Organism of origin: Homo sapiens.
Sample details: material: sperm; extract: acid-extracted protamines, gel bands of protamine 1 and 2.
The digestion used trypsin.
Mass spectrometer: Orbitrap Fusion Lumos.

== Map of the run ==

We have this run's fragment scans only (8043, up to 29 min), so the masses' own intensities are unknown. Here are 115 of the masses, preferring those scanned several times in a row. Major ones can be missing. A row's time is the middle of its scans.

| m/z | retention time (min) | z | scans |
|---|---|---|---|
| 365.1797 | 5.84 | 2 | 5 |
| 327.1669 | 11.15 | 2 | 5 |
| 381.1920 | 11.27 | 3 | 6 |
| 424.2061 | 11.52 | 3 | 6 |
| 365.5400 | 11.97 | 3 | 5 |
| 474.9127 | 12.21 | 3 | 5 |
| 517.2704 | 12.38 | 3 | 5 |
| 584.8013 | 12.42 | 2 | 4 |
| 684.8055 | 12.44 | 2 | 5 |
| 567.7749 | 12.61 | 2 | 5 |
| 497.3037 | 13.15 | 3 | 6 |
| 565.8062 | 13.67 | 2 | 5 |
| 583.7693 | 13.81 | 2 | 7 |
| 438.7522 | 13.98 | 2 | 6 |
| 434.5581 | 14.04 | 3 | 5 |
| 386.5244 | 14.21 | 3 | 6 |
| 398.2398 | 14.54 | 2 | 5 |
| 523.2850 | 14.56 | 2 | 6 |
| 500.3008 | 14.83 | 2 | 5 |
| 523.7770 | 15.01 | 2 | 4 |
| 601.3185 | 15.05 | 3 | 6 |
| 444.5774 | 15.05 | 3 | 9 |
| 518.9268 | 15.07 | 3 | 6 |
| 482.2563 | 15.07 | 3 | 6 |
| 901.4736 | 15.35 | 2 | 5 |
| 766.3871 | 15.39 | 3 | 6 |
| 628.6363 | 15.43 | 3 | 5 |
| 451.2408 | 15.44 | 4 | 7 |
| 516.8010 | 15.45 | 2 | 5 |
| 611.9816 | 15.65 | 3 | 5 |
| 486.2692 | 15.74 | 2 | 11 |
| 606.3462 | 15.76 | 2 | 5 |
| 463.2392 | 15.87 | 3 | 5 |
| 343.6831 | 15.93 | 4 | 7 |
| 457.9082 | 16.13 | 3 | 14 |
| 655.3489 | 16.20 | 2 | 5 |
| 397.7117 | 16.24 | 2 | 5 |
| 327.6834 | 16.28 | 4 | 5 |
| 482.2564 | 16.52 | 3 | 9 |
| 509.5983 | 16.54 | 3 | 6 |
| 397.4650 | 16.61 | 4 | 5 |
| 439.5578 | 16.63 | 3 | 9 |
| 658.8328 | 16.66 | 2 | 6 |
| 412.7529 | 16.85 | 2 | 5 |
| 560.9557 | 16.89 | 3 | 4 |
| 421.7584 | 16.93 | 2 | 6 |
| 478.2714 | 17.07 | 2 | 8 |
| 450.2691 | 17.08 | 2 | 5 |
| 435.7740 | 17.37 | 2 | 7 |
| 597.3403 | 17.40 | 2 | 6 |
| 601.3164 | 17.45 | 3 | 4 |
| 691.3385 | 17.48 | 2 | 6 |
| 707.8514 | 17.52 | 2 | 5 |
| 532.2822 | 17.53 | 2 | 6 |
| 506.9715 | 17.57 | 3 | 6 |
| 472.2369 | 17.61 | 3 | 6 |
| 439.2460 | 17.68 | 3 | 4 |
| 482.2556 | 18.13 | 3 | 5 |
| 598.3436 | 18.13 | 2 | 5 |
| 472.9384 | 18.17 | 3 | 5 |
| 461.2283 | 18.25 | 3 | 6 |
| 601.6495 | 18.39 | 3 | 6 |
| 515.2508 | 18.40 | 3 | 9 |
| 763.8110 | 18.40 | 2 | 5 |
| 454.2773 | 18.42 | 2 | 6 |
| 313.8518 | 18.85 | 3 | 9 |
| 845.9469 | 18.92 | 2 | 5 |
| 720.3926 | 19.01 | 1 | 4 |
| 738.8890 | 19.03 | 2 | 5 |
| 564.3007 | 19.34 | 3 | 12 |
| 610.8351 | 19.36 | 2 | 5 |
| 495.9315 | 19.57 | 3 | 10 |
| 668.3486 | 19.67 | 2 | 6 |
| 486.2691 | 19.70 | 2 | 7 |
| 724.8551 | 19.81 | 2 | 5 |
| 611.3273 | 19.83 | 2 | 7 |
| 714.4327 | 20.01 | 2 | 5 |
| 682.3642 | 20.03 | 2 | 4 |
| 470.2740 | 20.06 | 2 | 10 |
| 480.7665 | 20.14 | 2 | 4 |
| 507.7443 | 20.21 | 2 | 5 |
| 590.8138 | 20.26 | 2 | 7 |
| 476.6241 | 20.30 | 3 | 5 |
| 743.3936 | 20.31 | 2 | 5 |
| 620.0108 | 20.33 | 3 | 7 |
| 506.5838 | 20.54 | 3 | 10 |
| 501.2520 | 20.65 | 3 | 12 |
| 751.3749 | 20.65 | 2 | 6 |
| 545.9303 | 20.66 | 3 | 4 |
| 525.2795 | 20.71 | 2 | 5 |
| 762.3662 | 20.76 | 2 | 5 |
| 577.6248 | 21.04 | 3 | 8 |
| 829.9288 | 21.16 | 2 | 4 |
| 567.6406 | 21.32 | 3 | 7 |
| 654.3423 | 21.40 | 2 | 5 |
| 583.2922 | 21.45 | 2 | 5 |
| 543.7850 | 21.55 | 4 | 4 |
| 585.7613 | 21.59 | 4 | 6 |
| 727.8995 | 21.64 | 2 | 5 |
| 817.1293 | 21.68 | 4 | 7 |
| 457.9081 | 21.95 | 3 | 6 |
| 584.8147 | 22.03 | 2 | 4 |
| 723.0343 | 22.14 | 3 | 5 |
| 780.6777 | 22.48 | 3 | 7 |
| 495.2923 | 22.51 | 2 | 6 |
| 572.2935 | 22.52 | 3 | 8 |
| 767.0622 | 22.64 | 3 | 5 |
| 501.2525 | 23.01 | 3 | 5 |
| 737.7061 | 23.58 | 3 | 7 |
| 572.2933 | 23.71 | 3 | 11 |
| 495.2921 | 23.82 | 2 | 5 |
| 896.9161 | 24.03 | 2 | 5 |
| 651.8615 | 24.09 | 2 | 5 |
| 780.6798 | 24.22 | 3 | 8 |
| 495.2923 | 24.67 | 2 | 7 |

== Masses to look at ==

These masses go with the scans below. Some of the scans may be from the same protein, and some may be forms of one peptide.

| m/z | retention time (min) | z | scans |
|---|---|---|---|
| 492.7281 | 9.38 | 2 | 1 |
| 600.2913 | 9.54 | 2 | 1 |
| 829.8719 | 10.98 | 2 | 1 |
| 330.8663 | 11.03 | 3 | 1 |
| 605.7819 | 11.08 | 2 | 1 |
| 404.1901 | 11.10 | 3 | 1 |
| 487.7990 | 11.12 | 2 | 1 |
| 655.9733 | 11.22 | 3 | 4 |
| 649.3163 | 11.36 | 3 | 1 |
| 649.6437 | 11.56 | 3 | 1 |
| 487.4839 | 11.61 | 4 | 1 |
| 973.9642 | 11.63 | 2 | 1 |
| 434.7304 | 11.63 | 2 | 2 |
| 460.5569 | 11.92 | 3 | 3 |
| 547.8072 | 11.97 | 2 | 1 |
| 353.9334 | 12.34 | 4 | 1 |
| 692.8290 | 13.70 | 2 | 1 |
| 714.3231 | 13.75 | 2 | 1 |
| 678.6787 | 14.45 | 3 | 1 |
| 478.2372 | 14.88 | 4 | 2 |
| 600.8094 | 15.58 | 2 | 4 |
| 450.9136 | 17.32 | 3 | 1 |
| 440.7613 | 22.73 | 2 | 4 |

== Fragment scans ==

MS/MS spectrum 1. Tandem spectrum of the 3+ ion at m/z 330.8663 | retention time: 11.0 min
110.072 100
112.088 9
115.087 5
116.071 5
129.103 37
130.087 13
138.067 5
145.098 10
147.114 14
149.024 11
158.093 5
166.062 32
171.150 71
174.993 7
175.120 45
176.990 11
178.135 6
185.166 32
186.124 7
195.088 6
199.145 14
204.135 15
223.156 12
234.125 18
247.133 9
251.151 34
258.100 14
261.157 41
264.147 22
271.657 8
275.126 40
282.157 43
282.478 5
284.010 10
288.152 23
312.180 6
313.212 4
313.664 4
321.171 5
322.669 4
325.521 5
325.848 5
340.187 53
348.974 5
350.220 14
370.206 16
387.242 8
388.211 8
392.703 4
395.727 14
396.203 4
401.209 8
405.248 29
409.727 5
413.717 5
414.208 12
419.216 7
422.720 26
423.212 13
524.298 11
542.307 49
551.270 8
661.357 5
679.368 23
Proposed sequence: VVIHH[+15.9949]KGGK
Estimated confidence: 45%
Matched peaks: imm. H at 110.072, a2 at 171.150, y6^2+ at 340.187, y5 at 542.307, y3 at 261.157, y1-H2O at 129.103, y6 at 679.368, y2 at 204.135, b2 at 199.145, int(VIH) at 350.220, y1 at 147.114, y1-NH3 at 130.087, y5^2+ at 271.657, int(HH[+15.9949]K) at 419.216, y2-H2O at 186.124, int(H[+15.9949]KGG) at 396.203

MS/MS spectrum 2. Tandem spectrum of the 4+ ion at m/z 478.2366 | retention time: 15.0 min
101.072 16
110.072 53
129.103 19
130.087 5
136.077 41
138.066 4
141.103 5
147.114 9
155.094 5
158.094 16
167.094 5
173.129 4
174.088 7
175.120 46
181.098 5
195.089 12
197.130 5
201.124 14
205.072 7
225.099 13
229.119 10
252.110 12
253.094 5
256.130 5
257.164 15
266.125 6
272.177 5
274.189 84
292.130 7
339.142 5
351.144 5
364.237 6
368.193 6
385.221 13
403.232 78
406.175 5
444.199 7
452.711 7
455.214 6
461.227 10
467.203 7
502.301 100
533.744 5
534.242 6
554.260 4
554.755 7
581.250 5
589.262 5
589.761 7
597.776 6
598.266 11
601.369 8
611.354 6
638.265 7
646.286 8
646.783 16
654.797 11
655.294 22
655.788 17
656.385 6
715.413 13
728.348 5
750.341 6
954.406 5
Proposed sequence: NSHQNKGHYQ[+0.9840]NVVEVR
Estimated confidence: 40%
Could also be: NSHQN[+0.9840]KGHYQNVVEVR - 35%; NSHQ[+0.9840]NKGHYQNVVEVR - 5%
Matched peaks for the first candidate: y4 at 502.301, y2 at 274.189, y3 at 403.232, imm. H at 110.072, y1 at 175.120, imm. Y at 136.077, b11^2+ at 655.294, b11-NH3^2+ at 646.783, y1-NH3 at 158.094, imm. Q at 101.072, y2-NH3 at 257.164, int(VE-CO) at 201.124, y3-H2O at 385.221, y6 at 715.413, b4-H2O^2+ at 225.099, int(GH) at 195.089, b10^2+ at 598.266, int(VE) at 229.119, y5 at 601.369, b11-H2O^2+ at 646.286, b4 at 467.203, b10-NH3^2+ at 589.761, a2 at 174.088, b9^2+ M+1 at 534.242, int(HQ) at 266.125, b3 at 339.142, b5 at 581.250, int(GH-CO) at 167.094, b10-H2O^2+ at 589.262, b9^2+ at 533.744

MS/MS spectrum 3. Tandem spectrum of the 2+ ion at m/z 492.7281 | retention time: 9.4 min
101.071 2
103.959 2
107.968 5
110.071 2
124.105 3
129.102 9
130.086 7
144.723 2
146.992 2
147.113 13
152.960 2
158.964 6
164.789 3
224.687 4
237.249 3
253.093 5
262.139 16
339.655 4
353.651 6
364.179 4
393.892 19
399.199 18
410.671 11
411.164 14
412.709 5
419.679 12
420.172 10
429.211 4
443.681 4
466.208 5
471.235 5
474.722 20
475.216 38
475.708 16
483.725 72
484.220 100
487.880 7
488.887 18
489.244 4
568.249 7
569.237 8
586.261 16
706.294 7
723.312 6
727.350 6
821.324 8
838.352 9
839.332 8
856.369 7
Proposed sequence: QEGRDHDK
Estimated confidence: 98%
Matched peaks: parent-NH3^2+ at 484.220, parent-H2O^2+ at 483.725, y3 at 399.199, b5 at 586.261, y2 at 262.139, b7-NH3^2+ at 411.164, y1 at 147.113, b7^2+ at 419.679, b7-H2O^2+ at 410.671, y1-H2O at 129.102, b7 at 838.352, b5-NH3 at 569.237, b7-NH3 at 821.324, y1-NH3 at 130.086, b5-H2O at 568.249, b6-NH3 at 706.294, b6-NH3^2+ at 353.651, b6 at 723.312, y6 at 727.350, b4 at 471.235, int(DH) at 253.093, y6^2+ at 364.179, imm. H at 110.071, a1 at 101.071

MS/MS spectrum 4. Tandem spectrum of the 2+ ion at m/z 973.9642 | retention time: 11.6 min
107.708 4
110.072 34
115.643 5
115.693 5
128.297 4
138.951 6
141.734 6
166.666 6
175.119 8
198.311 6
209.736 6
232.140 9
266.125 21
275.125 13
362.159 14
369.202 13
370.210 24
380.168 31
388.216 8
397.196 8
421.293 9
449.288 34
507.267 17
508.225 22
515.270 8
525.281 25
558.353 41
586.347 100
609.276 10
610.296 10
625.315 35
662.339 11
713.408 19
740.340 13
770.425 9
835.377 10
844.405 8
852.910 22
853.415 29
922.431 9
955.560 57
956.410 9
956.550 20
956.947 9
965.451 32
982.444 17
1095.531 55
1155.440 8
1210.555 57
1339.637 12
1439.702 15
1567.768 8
Proposed sequence: NQHQTKN[+0.9840]LNQDQQHGR
Estimated confidence: 99%
Matched peaks: y10 at 1210.555, y9 at 1095.531, y5 at 625.315, imm. H at 110.072, parent-NH3^2+ at 965.451, b3 at 380.168, y14^2+ M+1 at 853.415, b4 at 508.225, y14^2+ at 852.910, int(QH) at 266.125, y8 at 982.444, y12 at 1439.702, b3-H2O at 362.159, y3 at 369.202, y6 at 740.340, b5 at 609.276, b7-NH3 at 835.377, y2 at 232.140, y14-NH3^2+ at 844.405, y1 at 175.119, y13 at 1567.768

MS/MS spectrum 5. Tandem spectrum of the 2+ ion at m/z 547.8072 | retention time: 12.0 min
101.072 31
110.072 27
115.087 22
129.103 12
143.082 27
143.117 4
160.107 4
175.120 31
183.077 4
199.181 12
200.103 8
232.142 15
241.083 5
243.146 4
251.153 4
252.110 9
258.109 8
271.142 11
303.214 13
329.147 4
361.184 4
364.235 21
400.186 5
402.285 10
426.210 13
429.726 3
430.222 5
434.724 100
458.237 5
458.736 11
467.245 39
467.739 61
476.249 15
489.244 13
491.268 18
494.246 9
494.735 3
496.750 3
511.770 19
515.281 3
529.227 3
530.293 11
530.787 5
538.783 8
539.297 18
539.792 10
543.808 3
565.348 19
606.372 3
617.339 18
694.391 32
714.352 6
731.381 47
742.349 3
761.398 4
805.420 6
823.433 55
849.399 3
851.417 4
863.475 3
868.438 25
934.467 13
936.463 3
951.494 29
Proposed sequence: LLHNKQEGR
Estimated confidence: 99%
Matched peaks: y7^2+ at 434.724, y6 at 731.381, imm. Q at 101.072, y1 at 175.120, imm. H at 110.072, y7 at 868.438, b3 at 364.235, y5 at 617.339, y8^2+ at 491.268, parent-NH3^2+ at 539.297, y2 at 232.142, y7-NH3^2+ at 426.210, y4 at 489.244, a2 at 199.181, y6-NH3 at 714.352, y3 at 361.184, y7-NH3 at 851.417, b7 at 863.475, b5 at 606.372

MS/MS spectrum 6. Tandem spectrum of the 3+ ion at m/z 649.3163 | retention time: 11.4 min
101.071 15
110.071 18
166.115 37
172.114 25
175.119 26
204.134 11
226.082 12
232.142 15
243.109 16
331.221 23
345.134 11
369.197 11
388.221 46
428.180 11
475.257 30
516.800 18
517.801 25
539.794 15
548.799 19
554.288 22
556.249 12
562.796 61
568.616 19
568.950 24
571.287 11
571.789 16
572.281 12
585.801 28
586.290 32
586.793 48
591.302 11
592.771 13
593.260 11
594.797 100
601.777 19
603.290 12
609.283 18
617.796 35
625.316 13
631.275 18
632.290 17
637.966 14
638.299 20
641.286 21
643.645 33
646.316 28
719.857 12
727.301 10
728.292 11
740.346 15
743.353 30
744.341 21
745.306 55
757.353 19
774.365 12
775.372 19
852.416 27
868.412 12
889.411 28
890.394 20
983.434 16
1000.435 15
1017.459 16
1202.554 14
Compared with scan 4, this peptide measures about 0.99 Da lighter. The peaks in common include that scan's b5, y1, y2, y3, y5 and y6. Shifted by that mass, divided by the ion's charge: scan 4's y14^2+ to 852.416.
Proposed sequence: NQHQTKNLNQDQQHGR
Estimated confidence: 99%
Matched peaks: b10-H2O^2+ at 594.797, parent-NH3^3+ at 643.645, y14^2+ at 852.416, y1 at 175.119, y14^3+ M+1 at 568.950, y13-NH3^2+ at 775.372, y14^3+ at 568.616, b5 at 609.283, imm. H at 110.071, b2 at 243.109, y6 at 740.346, y2 at 232.142, imm. Q at 101.071, y5 at 625.316, b2-NH3 at 226.082, y7 at 868.412, y12^2+ at 719.857, y3 at 369.197

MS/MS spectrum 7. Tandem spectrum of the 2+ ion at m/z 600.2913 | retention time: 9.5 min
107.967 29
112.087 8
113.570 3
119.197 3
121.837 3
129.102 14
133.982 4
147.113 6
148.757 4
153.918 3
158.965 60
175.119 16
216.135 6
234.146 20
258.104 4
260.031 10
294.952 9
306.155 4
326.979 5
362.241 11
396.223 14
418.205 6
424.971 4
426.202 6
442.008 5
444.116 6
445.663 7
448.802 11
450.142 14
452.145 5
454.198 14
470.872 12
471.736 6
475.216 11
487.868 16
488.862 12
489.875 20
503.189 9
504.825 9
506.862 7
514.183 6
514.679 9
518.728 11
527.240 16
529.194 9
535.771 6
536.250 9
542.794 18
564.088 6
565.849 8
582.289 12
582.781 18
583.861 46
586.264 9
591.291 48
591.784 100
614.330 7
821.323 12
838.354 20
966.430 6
Compared with scan 3, this peptide measures about 215.13 Da heavier. Shared peaks include scan 3's b5, b7 and y1. Moved by the same mass, divided by the ion's charge: that scan's b7^2+ to 527.240 (b9^2+ here), y3 to 614.330 (y5 here), y6^2+ to 471.736 (y8^2+ here).
Proposed sequence: QEGRDHDKSK
Estimated confidence: 98%
Matched peaks: parent-NH3^2+ at 591.784, parent-H2O^2+ at 591.291, b7 at 838.354, y2 at 234.146, b9^2+ at 527.240, y1-H2O at 129.102, b4-NH3 at 454.198, b7-NH3 at 821.323, b8-NH3^2+ at 475.216, b9-NH3^2+ at 518.728, y3 at 362.241, b5 at 586.264, imm. R-NH3 at 112.087, y5 at 614.330, y1 at 147.113, b8 at 966.430, y8^2+ at 471.736, y2-H2O at 216.135, b2 at 258.104

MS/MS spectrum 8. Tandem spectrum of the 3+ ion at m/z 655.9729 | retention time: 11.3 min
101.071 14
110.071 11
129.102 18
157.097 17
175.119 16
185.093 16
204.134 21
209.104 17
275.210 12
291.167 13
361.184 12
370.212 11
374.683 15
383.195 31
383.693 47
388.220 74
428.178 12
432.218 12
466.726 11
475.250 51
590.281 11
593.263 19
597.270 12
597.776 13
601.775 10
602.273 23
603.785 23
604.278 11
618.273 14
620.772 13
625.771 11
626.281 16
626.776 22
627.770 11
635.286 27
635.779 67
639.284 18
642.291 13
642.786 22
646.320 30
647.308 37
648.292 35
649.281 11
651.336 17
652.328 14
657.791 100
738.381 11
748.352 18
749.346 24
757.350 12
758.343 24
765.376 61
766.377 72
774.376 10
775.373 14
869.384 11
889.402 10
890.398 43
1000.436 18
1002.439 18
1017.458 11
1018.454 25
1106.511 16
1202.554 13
Proposed sequence: AHRGTQNPSQDQGNSPSGK
Estimated confidence: 99%
Matched peaks: y4 at 388.220, b7 at 765.376, y5 at 475.250, b7^2+ at 383.195, y7 at 646.320, y2 at 204.134, y1-H2O at 129.102, b7-NH3 at 748.352, y10-NH3 at 1000.436, b2 at 209.104, b6 at 651.336, b7-NH3^2+ at 374.683, imm. Q at 101.071, y3 at 291.167, y8-NH3 at 757.350, int(PSQD) at 428.178, imm. H at 110.071, y10 at 1017.458, b9-NH3^2+ at 466.726, y4-H2O at 370.212, y8 at 774.376, y9 at 889.402

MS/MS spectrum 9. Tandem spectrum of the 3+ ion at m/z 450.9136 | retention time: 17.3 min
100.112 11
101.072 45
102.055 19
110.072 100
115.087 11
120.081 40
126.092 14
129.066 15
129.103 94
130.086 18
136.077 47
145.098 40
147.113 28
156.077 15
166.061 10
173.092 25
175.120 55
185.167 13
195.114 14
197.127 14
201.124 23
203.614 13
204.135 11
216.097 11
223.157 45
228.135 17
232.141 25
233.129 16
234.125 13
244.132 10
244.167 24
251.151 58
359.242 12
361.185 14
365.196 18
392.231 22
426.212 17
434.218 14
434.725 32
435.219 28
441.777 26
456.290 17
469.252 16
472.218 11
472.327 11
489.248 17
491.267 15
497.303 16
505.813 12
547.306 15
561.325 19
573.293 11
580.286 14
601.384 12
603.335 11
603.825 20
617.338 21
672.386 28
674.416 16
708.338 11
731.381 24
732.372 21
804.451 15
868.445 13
Compared with scan 5, this peptide measures about 256.12 Da heavier. Shared peaks include that scan's y2, y3, y4, y5, y6, y7, y7^2+ and y8^2+.
Proposed sequence: QQLLHNKQEGR
Estimated confidence: 99%
Matched peaks: imm. H at 110.072, y1 at 175.120, a1 at 101.072, y7^2+ at 434.725, y2 at 232.141, y6 at 731.381, y5 at 617.338, imm. E at 102.055, int(LHN) at 365.196, y4 at 489.248, y7-NH3^2+ at 426.212, y8^2+ at 491.267, y3 at 361.185, y7 at 868.445, b5-NH3 at 603.335, y4-NH3 at 472.218

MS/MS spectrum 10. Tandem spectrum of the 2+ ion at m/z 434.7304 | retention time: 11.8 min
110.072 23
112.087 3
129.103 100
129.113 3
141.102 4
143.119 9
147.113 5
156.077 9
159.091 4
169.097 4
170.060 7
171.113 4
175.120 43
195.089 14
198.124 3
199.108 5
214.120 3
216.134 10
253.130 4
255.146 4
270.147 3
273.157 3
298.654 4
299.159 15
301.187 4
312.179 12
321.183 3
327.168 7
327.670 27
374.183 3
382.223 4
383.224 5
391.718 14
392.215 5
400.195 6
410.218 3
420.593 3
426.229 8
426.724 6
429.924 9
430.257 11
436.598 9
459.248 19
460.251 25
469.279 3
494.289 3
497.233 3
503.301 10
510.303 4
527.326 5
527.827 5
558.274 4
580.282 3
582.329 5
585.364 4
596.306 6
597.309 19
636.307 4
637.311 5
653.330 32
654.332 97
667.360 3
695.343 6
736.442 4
Proposed sequence: SKGHFHR
Estimated confidence: 98%
Matched peaks: y1 at 175.120, y5 at 653.330, imm. H at 110.072, y3 at 459.248, y2 at 312.179, b2 at 216.134, y5^2+ at 327.168, y4 at 596.306, b2-NH3 at 199.108, y4^2+ at 298.654, a4 at 382.223, b3-H2O at 255.146, y5-NH3 at 636.307, imm. R-NH3 at 112.087, imm. R at 129.113, b4 at 410.218, b2-H2O at 198.124, b3 at 273.157

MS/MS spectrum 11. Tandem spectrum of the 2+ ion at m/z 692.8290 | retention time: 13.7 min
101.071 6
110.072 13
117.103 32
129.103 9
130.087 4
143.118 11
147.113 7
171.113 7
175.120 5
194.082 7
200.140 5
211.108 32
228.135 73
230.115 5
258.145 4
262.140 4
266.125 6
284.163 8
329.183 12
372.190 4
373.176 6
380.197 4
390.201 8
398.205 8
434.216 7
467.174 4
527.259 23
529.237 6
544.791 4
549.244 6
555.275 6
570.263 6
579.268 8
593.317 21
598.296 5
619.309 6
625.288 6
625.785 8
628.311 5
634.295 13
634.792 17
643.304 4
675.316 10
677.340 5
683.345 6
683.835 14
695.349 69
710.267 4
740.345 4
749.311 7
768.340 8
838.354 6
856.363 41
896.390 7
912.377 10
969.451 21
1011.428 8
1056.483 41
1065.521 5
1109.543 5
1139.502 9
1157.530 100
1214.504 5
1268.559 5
Proposed sequence: no reliable match

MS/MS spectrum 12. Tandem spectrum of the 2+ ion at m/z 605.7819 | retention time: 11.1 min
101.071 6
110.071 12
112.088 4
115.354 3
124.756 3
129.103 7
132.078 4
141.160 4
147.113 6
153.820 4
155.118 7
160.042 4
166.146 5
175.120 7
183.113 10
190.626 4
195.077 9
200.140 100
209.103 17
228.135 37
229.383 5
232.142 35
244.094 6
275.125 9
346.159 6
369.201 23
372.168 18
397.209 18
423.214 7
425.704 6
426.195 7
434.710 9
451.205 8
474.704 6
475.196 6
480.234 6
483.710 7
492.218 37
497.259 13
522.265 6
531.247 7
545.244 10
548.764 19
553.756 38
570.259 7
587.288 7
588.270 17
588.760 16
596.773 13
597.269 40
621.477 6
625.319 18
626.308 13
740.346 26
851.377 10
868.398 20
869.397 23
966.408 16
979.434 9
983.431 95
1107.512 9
Against scan 4, the neutral mass is about 736.36 Da lighter. Recurring here: scan 4's y1, y2, y3, y5 and y6.
Proposed sequence: NLN[+0.9840]QDQQHGR
Estimated confidence: 65%
Could also be: NLNQ[+0.9840]DQQHGR - 30%
Matched peaks for the first candidate: a2 at 200.140, y8 at 983.431, parent-NH3^2+ at 597.269, b2 at 228.135, y8^2+ at 492.218, y2 at 232.142, y6 at 740.346, y3 at 369.201, y7 at 868.398, y9^2+ at 548.764, y5 at 625.319, y8-NH3 at 966.408, y4 at 497.259, parent-H2O^2+ at 596.773, imm. H at 110.071, y7-NH3 at 851.377, b8 at 979.434, y7^2+ at 434.710, int(QQHG) at 451.205, y1 at 175.120, y8-NH3^2+ at 483.710, y7-NH3^2+ at 426.195, int(N[+0.9840]Q) at 244.094, imm. Q at 101.071, y7-H2O^2+ at 425.704, y4-NH3 at 480.234, imm. R-NH3 at 112.088

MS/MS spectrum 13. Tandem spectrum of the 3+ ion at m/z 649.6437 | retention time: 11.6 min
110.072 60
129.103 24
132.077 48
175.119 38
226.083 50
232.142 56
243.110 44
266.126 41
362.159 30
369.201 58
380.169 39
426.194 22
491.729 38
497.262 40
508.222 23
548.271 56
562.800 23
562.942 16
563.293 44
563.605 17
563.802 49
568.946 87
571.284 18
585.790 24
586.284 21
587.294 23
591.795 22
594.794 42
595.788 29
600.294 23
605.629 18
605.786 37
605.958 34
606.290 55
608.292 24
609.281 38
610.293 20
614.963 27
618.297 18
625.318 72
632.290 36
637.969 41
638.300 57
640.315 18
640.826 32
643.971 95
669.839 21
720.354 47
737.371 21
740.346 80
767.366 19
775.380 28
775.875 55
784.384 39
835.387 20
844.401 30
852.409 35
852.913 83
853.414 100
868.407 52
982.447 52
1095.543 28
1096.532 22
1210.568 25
The same neutral mass as scan 4, in a different charge state and at about the same time. Recurring here: scan 4's y2, y3, y5, y6, y8, y9, y10 and y14^2+.
Proposed sequence: NQHQTKN[+0.9840]LNQDQQHGR
Estimated confidence: 99%
Matched peaks: y14^2+ M+1 at 853.414, parent-NH3^3+ at 643.971, y14^3+ at 568.946, y14^2+ at 852.913, y6 at 740.346, y5 at 625.318, imm. H at 110.072, y3 at 369.201, y2 at 232.142, y9^2+ at 548.271, y10^2+ M+1 at 606.290, y13-NH3^2+ at 775.875, y8 at 982.447, y7 at 868.407, b2-NH3 at 226.083, y12^2+ at 720.354, b2 at 243.110, int(QH) at 266.126, y4 at 497.262, b3 at 380.169, y13^2+ at 784.384, b5 at 609.281, y1 at 175.119, y8^2+ at 491.729, y10^2+ at 605.786, b7 at 852.409, b3-H2O at 362.159, y14-NH3^2+ at 844.401, b10-NH3^2+ at 595.788, y9 at 1095.543, y13-H2O^2+ at 775.380, y10 at 1210.568, y5-NH3 at 608.292, b4 at 508.222, y7-NH3^2+ at 426.194, b6 at 737.371, y11^2+ at 669.839, b7-NH3 at 835.387

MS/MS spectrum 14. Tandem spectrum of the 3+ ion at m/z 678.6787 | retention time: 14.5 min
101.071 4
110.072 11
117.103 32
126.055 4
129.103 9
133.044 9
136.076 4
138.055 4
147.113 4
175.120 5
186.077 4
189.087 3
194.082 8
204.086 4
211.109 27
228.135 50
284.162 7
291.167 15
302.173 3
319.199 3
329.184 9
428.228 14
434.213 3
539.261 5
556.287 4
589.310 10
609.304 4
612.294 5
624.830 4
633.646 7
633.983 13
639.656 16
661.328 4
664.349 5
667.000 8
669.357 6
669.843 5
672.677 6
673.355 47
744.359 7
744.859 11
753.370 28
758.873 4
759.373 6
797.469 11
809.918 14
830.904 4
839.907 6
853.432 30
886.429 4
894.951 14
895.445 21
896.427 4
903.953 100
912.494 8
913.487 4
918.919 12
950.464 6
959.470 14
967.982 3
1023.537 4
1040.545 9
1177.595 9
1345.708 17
Proposed sequence: VQTSLC[+57.0215]PAHQDKLQHGSK
Estimated confidence: 99%
Matched peaks: y16^2+ at 903.953, b2 at 228.135, y12^2+ at 673.355, y15^2+ at 853.432, y13^2+ at 753.370, b2-NH3 at 211.109, y16-NH3^2+ at 895.445, y12 at 1345.708, y3 at 291.167, y14^2+ at 809.918, y17-NH3^2+ at 959.470, y16-H2O^2+ at 894.951, y4 at 428.228, y13-NH3^2+ at 744.859, y7 at 797.469, imm. H at 110.072, y10^2+ at 589.310, y1-H2O at 129.103, imm. C(cam) at 133.044, y9 at 1040.545, b3 at 329.184, y8 at 912.494, int(TSL-H2O) at 284.162, y13-H2O^2+ at 744.359, parent-H2O^3+ at 672.677, y5-NH3 at 539.261, y12-H2O^2+ at 664.349, y5 at 556.287, y11^2+ at 624.830, y9-NH3 at 1023.537, y1 at 147.113, imm. Q at 101.071, int(TSL) at 302.173, y17^2+ at 967.982, int(TS) at 189.087

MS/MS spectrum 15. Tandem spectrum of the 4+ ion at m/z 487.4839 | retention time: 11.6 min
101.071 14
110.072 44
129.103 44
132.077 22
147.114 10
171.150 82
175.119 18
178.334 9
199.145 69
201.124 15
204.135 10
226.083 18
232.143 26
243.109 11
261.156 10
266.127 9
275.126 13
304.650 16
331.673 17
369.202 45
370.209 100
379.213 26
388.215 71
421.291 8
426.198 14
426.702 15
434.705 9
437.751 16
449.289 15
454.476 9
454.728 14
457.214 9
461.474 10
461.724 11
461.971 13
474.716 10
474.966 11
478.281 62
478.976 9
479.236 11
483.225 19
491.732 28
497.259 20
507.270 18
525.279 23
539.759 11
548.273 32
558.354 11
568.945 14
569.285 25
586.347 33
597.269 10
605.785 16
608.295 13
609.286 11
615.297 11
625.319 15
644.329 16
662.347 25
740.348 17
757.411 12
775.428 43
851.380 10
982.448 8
The same neutral mass as scan 13, in a different charge state and at about the same time. The peaks in common include scan 13's y4, y5, y6, y8, y8^2+, y9^2+, y10^2+ and y14^3+.
Proposed sequence: NQHQTKN[+0.9840]LNQDQQHGR
Estimated confidence: 95%
Matched peaks: y3 at 369.202, imm. H at 110.072, y9^2+ at 548.273, y8^2+ at 491.732, y2 at 232.143, y4 at 497.259, parent-NH3^4+ at 483.225, y1 at 175.119, b2-NH3 at 226.083, y6 at 740.348, y10^2+ at 605.785, y5-NH3^2+ at 304.650, b7^2+ at 426.702, y5 at 625.319, y7-NH3^2+ at 426.198, y14^3+ at 568.945, imm. Q at 101.071, y5-NH3 at 608.295, y9-NH3^2+ at 539.759, b5 at 609.286, b2 at 243.109, y7-NH3 at 851.380, y10-NH3^2+ at 597.269, y7^2+ at 434.705, y8 at 982.448

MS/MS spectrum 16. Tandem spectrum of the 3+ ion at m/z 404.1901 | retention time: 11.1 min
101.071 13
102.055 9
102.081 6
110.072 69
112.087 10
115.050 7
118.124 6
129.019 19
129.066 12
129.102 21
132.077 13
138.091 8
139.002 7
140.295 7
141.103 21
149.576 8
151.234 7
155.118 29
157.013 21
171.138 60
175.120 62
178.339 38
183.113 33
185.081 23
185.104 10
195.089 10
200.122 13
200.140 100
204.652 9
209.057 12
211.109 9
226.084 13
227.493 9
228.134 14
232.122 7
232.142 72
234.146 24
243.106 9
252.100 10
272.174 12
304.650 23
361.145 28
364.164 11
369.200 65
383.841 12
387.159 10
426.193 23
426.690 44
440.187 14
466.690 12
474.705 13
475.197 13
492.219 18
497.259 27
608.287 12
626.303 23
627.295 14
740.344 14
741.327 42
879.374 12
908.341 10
Relative to scan 15, this peptide measures about 736.36 Da lighter. Shared peaks include that scan's y1, y2, y3 and y4.
Proposed sequence: NLNQDQ[+0.9840]QHGR
Estimated confidence: 90%
Matched peaks: a2 at 200.140, y2 at 232.142, imm. H at 110.072, y3 at 369.200, y1 at 175.120, y6 at 741.327, y4 at 497.259, y5 at 626.303, y7-H2O^2+ at 426.193, y8^2+ at 492.219, b2 at 228.134, imm. Q at 101.071, y3^2+ at 185.104, imm. R-NH3 at 112.087, int(HG) at 195.089, b2-NH3 at 211.109

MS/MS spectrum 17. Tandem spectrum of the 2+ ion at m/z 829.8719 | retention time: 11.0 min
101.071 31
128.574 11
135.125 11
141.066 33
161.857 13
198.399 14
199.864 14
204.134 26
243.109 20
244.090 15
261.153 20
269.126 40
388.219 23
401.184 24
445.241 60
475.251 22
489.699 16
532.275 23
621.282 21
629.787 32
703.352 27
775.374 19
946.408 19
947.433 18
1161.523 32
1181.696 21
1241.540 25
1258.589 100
Proposed sequence: GTQNPSQDQGNSPSGK[+57.0215]
Estimated confidence: 30%
Could also be: GTQNPSQD[+57.0215]QGNSPSGK - 10%
Matched peaks for the first candidate: y12 at 1258.589, y4 at 445.241, b3-H2O at 269.126, b2-H2O at 141.066, y12^2+ at 629.787, y11 at 1161.523, imm. Q at 101.071, y1 at 204.134, y12-NH3 at 1241.540, b4 at 401.184, y5 at 532.275, y12-NH3^2+ at 621.282, y2 at 261.153, int(QN) at 243.109, y9 at 946.408

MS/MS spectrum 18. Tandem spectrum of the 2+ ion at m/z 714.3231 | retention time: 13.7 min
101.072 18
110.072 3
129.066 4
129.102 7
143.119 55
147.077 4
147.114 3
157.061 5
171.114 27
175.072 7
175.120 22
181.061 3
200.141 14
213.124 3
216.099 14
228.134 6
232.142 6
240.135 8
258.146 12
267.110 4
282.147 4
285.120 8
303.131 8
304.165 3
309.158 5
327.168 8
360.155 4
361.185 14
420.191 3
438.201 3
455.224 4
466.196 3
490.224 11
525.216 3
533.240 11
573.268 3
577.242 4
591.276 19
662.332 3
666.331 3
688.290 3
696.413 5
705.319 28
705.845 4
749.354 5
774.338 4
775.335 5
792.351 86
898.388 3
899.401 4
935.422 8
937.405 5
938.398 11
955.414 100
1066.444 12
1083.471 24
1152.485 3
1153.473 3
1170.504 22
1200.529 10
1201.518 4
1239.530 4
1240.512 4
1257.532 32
Proposed sequence: GISSQYSNTEE[+57.0215]R
Estimated confidence: 55%
Could also be: GISSQYSNTE[+57.0215]ER - 20%
Matched peaks for the first candidate: y7 at 955.414, y6 at 792.351, a2 at 143.119, y10 at 1257.532, y5 at 705.319, b2 at 171.114, y8 at 1083.471, y9 at 1170.504, y1 at 175.120, y4 at 591.276, imm. Q at 101.072, y2 at 361.185, int(SQ) at 216.099, y8-NH3 at 1066.444, b3 at 258.146, y3 at 490.224, y8-H2O^2+ at 533.240, y7-NH3 at 938.398, int(SSQ) at 303.131, b4-H2O at 327.168, b3-H2O at 240.135, int(SSQ-H2O) at 285.120, int(SS) at 175.072, y7-H2O at 937.405, y6-NH3 at 775.335, int(SS-H2O) at 157.061, y6-H2O at 774.338, y10-NH3 at 1240.512, b5-H2O at 455.224, y9-NH3^2+ at 577.242, y10-H2O at 1239.530, int(SS-CO) at 147.077, y5-NH3 at 688.290, int(SSQY) at 466.196, y9-H2O at 1152.485, y9-NH3 at 1153.473, y4-H2O at 573.268

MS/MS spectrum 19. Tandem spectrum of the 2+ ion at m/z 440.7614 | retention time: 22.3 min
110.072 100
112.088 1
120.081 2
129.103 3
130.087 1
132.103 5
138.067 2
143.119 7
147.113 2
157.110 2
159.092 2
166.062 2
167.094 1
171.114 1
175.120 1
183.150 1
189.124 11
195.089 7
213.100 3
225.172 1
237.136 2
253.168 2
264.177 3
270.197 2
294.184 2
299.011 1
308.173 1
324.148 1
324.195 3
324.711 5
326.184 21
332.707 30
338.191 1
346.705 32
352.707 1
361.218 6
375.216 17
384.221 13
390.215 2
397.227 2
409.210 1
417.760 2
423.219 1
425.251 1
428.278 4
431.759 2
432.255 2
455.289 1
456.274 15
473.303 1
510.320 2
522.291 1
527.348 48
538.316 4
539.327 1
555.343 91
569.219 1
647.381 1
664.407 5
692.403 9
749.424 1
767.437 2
Proposed sequence: RLWVHGL
Estimated confidence: 95%
Matched peaks: imm. H at 110.072, b4 at 555.343, a4 at 527.348, b5^2+ at 346.705, y3 at 326.184, b6^2+ at 375.216, b3 at 456.274, y2 at 189.124, b5 at 692.403, int(HG) at 195.089, a5 at 664.407, y1 at 132.103, b4-NH3 at 538.316, a3 at 428.278, parent-H2O^2+ at 431.759, int(VH) at 237.136, imm. W at 159.092, b2 at 270.197, parent-NH3^2+ at 432.255, b2-NH3 at 253.168, y3-H2O at 308.173, b5-NH3^2+ at 338.191, b6 at 749.424, y4 at 425.251, y2-H2O at 171.114, int(HG-CO) at 167.094, imm. R-NH3 at 112.088, int(WVH) at 423.219

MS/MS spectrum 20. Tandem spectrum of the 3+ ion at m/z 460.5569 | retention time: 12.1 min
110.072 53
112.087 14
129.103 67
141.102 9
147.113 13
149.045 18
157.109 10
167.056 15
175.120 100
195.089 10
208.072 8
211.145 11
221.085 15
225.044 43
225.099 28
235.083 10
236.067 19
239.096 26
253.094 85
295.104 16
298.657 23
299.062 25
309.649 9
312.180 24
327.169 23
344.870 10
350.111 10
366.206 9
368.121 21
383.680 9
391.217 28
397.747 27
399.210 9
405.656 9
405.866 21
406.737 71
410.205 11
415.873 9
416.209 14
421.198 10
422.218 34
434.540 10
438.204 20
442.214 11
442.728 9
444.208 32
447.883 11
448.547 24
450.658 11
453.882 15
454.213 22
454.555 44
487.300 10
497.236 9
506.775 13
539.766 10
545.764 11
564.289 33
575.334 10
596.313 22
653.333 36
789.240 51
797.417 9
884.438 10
Proposed sequence: not identified

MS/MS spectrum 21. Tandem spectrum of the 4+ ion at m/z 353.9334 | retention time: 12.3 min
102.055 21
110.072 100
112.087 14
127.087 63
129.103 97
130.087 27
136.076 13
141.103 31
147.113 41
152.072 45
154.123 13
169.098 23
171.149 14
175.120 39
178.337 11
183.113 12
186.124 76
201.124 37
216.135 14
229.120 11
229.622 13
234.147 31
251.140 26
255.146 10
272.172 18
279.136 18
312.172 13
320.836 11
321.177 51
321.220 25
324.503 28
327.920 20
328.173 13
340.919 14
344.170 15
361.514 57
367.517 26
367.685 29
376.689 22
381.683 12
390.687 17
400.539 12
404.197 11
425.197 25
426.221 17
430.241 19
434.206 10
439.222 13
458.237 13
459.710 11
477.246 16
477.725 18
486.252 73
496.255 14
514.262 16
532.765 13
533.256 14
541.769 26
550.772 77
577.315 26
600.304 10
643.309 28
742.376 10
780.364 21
Proposed sequence: NVVEVREEHSSK
Estimated confidence: 99%
Matched peaks: imm. H at 110.072, y1-H2O at 129.103, y9^2+ at 550.772, a2 at 186.124, y8^2+ at 486.252, y3 at 321.177, y1 at 147.113, y2 at 234.147, y8^3+ at 324.503, y1-NH3 at 130.087, y9-H2O^2+ at 541.769, y9^3+ at 367.517, imm. E at 102.055, int(EVRE) at 514.262, y8-H2O^2+ at 477.246, y2-H2O at 216.135, imm. R-NH3 at 112.087, y4 at 458.237, y4^2+ at 229.622, y10^3+ at 400.539, y10^2+ at 600.304

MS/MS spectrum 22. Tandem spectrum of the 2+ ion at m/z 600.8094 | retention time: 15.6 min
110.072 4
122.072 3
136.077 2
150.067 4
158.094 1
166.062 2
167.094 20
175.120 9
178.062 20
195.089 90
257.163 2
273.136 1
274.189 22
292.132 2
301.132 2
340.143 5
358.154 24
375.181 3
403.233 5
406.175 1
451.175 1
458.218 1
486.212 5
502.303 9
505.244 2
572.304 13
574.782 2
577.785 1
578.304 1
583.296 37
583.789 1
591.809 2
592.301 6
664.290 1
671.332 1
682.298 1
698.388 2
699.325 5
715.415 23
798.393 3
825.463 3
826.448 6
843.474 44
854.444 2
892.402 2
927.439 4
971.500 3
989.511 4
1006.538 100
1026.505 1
Proposed sequence: GHYQNVVEVR
Estimated confidence: 99%
Matched peaks: y8 at 1006.538, b2 at 195.089, y7 at 843.474, b3 at 358.154, y6 at 715.415, y2 at 274.189, a2 at 167.094, y9^2+ at 572.304, y1 at 175.120, y4 at 502.303, y7-NH3 at 826.448, parent-NH3^2+ at 592.301, y3 at 403.233, b6 at 699.325, b3-H2O at 340.143, b4 at 486.212, b8 at 927.439, imm. H at 110.072, y8-NH3 at 989.511, y7-H2O at 825.463, b7 at 798.393, int(HY) at 301.132, int(YQ) at 292.132, parent-H2O^2+ at 591.809, imm. Y at 136.077, b9-NH3^2+ at 505.244, y6-NH3 at 698.388, y2-NH3 at 257.163, int(YQN) at 406.175, b6-NH3 at 682.298, a6 at 671.332, int(HY-CO) at 273.136, a4 at 458.218, b9 at 1026.505, y1-NH3 at 158.094

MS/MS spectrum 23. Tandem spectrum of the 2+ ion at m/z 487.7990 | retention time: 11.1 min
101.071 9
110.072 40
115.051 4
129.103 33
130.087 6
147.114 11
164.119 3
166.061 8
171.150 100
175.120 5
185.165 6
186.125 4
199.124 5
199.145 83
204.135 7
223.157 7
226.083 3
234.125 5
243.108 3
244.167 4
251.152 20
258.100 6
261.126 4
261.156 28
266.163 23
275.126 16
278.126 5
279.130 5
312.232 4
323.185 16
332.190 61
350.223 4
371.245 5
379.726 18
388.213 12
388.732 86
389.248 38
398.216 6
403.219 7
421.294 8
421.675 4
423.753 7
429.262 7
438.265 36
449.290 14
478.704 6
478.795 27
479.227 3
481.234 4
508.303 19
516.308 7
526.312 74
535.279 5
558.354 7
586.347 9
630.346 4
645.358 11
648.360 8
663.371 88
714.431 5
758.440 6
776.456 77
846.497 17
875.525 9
Proposed sequence: VVIHHKGGK
Estimated confidence: 99%
Matched peaks: a2 at 171.150, y6 at 663.371, y7^2+ at 388.732, b2 at 199.145, y7 at 776.456, y5 at 526.312, y6^2+ at 332.190, imm. H at 110.072, y4 at 389.248, y8^2+ at 438.265, y1-H2O at 129.103, y3 at 261.156, parent-H2O^2+ at 478.795, int(HK) at 266.163, int(IH) at 251.152, int(HKG) at 323.185, int(HH) at 275.126, b4 at 449.290, int(IHH) at 388.213, y1 at 147.114, b5 at 586.347, y8 at 875.525, a4 at 421.294, a5 at 558.354, int(IH-CO) at 223.157, y2 at 204.135, int(IHHK) at 516.308, int(HHK) at 403.219, y1-NH3 at 130.087, b3 at 312.232, int(VIH) at 350.223, int(GG) at 115.051, y2-H2O at 186.125

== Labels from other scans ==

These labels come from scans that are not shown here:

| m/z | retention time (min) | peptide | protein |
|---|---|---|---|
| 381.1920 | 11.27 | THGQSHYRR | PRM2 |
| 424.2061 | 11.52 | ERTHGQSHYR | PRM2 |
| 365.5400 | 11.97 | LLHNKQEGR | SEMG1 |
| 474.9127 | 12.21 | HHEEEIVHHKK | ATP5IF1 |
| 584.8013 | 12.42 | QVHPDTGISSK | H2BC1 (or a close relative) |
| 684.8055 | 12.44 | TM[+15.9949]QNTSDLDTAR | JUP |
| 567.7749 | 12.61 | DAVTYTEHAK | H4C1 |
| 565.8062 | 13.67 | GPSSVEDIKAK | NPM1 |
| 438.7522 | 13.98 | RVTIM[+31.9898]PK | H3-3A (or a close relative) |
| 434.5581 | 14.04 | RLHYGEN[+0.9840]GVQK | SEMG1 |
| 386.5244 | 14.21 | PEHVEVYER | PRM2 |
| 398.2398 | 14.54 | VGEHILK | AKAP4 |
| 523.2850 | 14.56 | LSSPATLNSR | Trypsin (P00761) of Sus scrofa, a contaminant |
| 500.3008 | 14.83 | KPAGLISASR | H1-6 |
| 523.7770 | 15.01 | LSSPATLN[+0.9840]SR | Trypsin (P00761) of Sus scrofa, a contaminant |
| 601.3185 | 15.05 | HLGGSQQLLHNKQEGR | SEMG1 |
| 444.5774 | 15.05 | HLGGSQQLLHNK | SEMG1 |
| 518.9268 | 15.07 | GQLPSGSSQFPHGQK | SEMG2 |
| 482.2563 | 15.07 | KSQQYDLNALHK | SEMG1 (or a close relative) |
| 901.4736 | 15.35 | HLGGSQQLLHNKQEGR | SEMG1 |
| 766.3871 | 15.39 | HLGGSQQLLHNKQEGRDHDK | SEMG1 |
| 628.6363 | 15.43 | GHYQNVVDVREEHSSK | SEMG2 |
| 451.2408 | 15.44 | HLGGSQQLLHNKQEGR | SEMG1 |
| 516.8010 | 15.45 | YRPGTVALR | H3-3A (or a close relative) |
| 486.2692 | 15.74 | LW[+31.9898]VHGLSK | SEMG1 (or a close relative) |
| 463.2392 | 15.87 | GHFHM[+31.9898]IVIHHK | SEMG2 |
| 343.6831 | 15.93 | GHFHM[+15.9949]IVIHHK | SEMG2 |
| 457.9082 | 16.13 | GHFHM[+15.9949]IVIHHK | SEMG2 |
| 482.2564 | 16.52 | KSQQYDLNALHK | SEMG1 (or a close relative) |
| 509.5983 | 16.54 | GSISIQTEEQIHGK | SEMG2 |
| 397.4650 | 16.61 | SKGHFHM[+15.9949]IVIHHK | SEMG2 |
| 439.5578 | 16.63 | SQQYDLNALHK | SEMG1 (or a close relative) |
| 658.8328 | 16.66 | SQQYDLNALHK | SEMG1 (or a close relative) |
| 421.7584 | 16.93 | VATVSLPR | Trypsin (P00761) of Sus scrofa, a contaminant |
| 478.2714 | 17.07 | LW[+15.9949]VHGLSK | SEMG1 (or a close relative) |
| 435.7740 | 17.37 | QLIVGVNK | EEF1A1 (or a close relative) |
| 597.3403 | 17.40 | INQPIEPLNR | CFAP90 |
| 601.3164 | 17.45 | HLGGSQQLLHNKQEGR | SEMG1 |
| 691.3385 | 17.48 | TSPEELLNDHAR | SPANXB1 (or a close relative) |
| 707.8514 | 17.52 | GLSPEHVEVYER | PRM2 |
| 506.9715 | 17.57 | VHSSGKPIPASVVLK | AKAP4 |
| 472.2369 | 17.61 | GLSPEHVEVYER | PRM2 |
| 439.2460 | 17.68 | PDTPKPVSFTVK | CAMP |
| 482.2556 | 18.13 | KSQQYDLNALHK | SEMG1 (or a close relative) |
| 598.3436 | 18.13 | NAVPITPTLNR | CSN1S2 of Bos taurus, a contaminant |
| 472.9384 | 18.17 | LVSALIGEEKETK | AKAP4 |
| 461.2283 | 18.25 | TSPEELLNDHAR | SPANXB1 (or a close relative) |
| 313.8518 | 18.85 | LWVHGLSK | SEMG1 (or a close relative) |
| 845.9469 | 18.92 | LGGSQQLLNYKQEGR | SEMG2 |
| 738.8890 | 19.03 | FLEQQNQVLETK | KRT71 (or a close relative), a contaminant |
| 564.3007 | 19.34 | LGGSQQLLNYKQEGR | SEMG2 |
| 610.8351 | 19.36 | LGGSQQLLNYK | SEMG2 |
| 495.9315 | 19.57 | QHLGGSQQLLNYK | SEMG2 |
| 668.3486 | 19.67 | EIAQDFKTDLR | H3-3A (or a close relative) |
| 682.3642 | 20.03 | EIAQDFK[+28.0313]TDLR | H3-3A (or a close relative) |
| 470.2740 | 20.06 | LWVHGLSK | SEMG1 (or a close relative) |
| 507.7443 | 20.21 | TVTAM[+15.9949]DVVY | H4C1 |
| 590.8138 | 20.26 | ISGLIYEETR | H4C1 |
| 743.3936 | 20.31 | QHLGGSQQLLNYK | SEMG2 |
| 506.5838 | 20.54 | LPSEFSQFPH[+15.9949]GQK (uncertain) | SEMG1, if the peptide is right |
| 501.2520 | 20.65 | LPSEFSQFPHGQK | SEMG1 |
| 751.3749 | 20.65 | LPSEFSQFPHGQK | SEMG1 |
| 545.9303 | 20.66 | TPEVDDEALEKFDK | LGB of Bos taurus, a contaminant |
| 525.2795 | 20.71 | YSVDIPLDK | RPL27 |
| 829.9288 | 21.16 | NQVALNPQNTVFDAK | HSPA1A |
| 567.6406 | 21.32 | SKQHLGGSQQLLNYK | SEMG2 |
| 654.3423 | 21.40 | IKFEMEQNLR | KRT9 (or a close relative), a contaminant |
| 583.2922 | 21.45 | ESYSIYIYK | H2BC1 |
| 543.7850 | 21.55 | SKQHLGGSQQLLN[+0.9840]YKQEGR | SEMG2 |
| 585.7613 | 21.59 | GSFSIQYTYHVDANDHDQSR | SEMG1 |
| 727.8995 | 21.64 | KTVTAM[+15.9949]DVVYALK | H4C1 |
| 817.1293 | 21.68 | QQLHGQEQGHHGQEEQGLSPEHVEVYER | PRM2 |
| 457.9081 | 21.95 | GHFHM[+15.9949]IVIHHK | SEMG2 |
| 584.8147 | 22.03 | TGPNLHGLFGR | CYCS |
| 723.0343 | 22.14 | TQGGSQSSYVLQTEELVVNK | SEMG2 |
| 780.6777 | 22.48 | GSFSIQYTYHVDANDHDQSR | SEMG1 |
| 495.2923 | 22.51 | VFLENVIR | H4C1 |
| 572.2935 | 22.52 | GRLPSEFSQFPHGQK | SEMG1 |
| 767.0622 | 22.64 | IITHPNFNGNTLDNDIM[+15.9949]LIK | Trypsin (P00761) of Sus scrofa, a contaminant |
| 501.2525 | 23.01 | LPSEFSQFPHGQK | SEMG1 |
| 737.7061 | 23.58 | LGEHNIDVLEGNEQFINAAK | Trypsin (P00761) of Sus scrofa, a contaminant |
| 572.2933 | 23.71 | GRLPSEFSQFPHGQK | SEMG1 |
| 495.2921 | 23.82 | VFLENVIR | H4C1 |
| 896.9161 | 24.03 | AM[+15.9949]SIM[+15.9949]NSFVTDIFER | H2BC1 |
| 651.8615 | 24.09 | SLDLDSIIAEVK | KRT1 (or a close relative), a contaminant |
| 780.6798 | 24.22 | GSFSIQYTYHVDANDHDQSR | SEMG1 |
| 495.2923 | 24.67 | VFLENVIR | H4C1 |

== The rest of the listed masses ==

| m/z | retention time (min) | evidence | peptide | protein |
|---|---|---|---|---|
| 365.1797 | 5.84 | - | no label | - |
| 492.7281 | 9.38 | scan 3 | QEGRDHDK | SEMG1 (or a close relative) |
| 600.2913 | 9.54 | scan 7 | QEGRDHDKSK | SEMG1 (or a close relative) |
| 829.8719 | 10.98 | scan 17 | GTQNPSQDQGNSPSGK[+57.0215] (only a guess) | SEMG1 (or a close relative), if the peptide is right |
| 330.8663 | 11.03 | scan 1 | VVIHH[+15.9949]KGGK (only a guess) | SEMG1, if the peptide is right |
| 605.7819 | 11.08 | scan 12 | NLN[+0.9840]QDQQHGR (site uncertain) | SEMG1 |
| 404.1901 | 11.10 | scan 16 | NLNQDQ[+0.9840]QHGR | SEMG1 |
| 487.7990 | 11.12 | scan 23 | VVIHHKGGK | SEMG1 |
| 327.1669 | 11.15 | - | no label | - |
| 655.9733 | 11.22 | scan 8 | AHRGTQNPSQDQGNSPSGK | SEMG1 |
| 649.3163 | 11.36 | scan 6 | NQHQTKNLNQDQQHGR | SEMG1 |
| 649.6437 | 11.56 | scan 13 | NQHQTKN[+0.9840]LNQDQQHGR | SEMG1 |
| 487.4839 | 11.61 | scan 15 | NQHQTKN[+0.9840]LNQDQQHGR | SEMG1 |
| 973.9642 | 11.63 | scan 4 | NQHQTKN[+0.9840]LNQDQQHGR | SEMG1 |
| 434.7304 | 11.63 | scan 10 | SKGHFHR | SEMG1 |
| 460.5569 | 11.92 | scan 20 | no label | - |
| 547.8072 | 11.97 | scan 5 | LLHNKQEGR | SEMG1 |
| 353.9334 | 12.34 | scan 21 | NVVEVREEHSSK | SEMG1 |
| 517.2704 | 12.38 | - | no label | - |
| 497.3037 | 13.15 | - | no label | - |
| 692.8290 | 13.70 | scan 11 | no label | - |
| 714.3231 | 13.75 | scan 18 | GISSQYSNTEE[+57.0215]R (uncertain) | SEMG1, if the peptide is right |
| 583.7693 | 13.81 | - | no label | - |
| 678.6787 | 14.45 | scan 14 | VQTSLC[+57.0215]PAHQDKLQHGSK | SEMG1 |
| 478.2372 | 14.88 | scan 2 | NSHQNKGHYQ[+0.9840]NVVEVR (site uncertain) | SEMG1 |
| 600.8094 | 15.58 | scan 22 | GHYQNVVEVR | SEMG1 |
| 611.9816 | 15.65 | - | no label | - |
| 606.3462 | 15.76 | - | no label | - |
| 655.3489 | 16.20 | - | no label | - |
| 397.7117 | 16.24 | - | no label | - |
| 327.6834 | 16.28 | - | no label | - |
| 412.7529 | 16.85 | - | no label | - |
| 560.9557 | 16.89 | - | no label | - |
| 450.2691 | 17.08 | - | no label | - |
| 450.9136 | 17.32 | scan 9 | QQLLHNKQEGR | SEMG1 |
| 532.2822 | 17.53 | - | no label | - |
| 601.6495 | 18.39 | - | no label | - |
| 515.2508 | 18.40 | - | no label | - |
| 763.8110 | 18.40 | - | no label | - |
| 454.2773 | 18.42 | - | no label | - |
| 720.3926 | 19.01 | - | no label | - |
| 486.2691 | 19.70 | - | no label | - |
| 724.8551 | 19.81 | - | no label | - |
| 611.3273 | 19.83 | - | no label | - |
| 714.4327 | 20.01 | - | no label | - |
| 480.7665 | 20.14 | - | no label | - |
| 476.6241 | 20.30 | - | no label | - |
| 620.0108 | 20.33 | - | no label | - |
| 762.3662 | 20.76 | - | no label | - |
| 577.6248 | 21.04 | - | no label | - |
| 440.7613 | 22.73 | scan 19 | RLWVHGL | SEMG1 (or a close relative) |

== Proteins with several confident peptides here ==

- Scans 2, 3, 4, 5, 6, 7, 8, 9, 10, 12, 13, 14, 15, 16, 19, 21, 22 and 23: 14 peptides of Semenogelin-1 (SEMG1, P04279). These scans cover residues 104-153, 165-171, 212-251 and 266-281 of its 462 residues. 3 of the peptides could also come from a close relative. Scans 1, 17 and 18 may belong here too.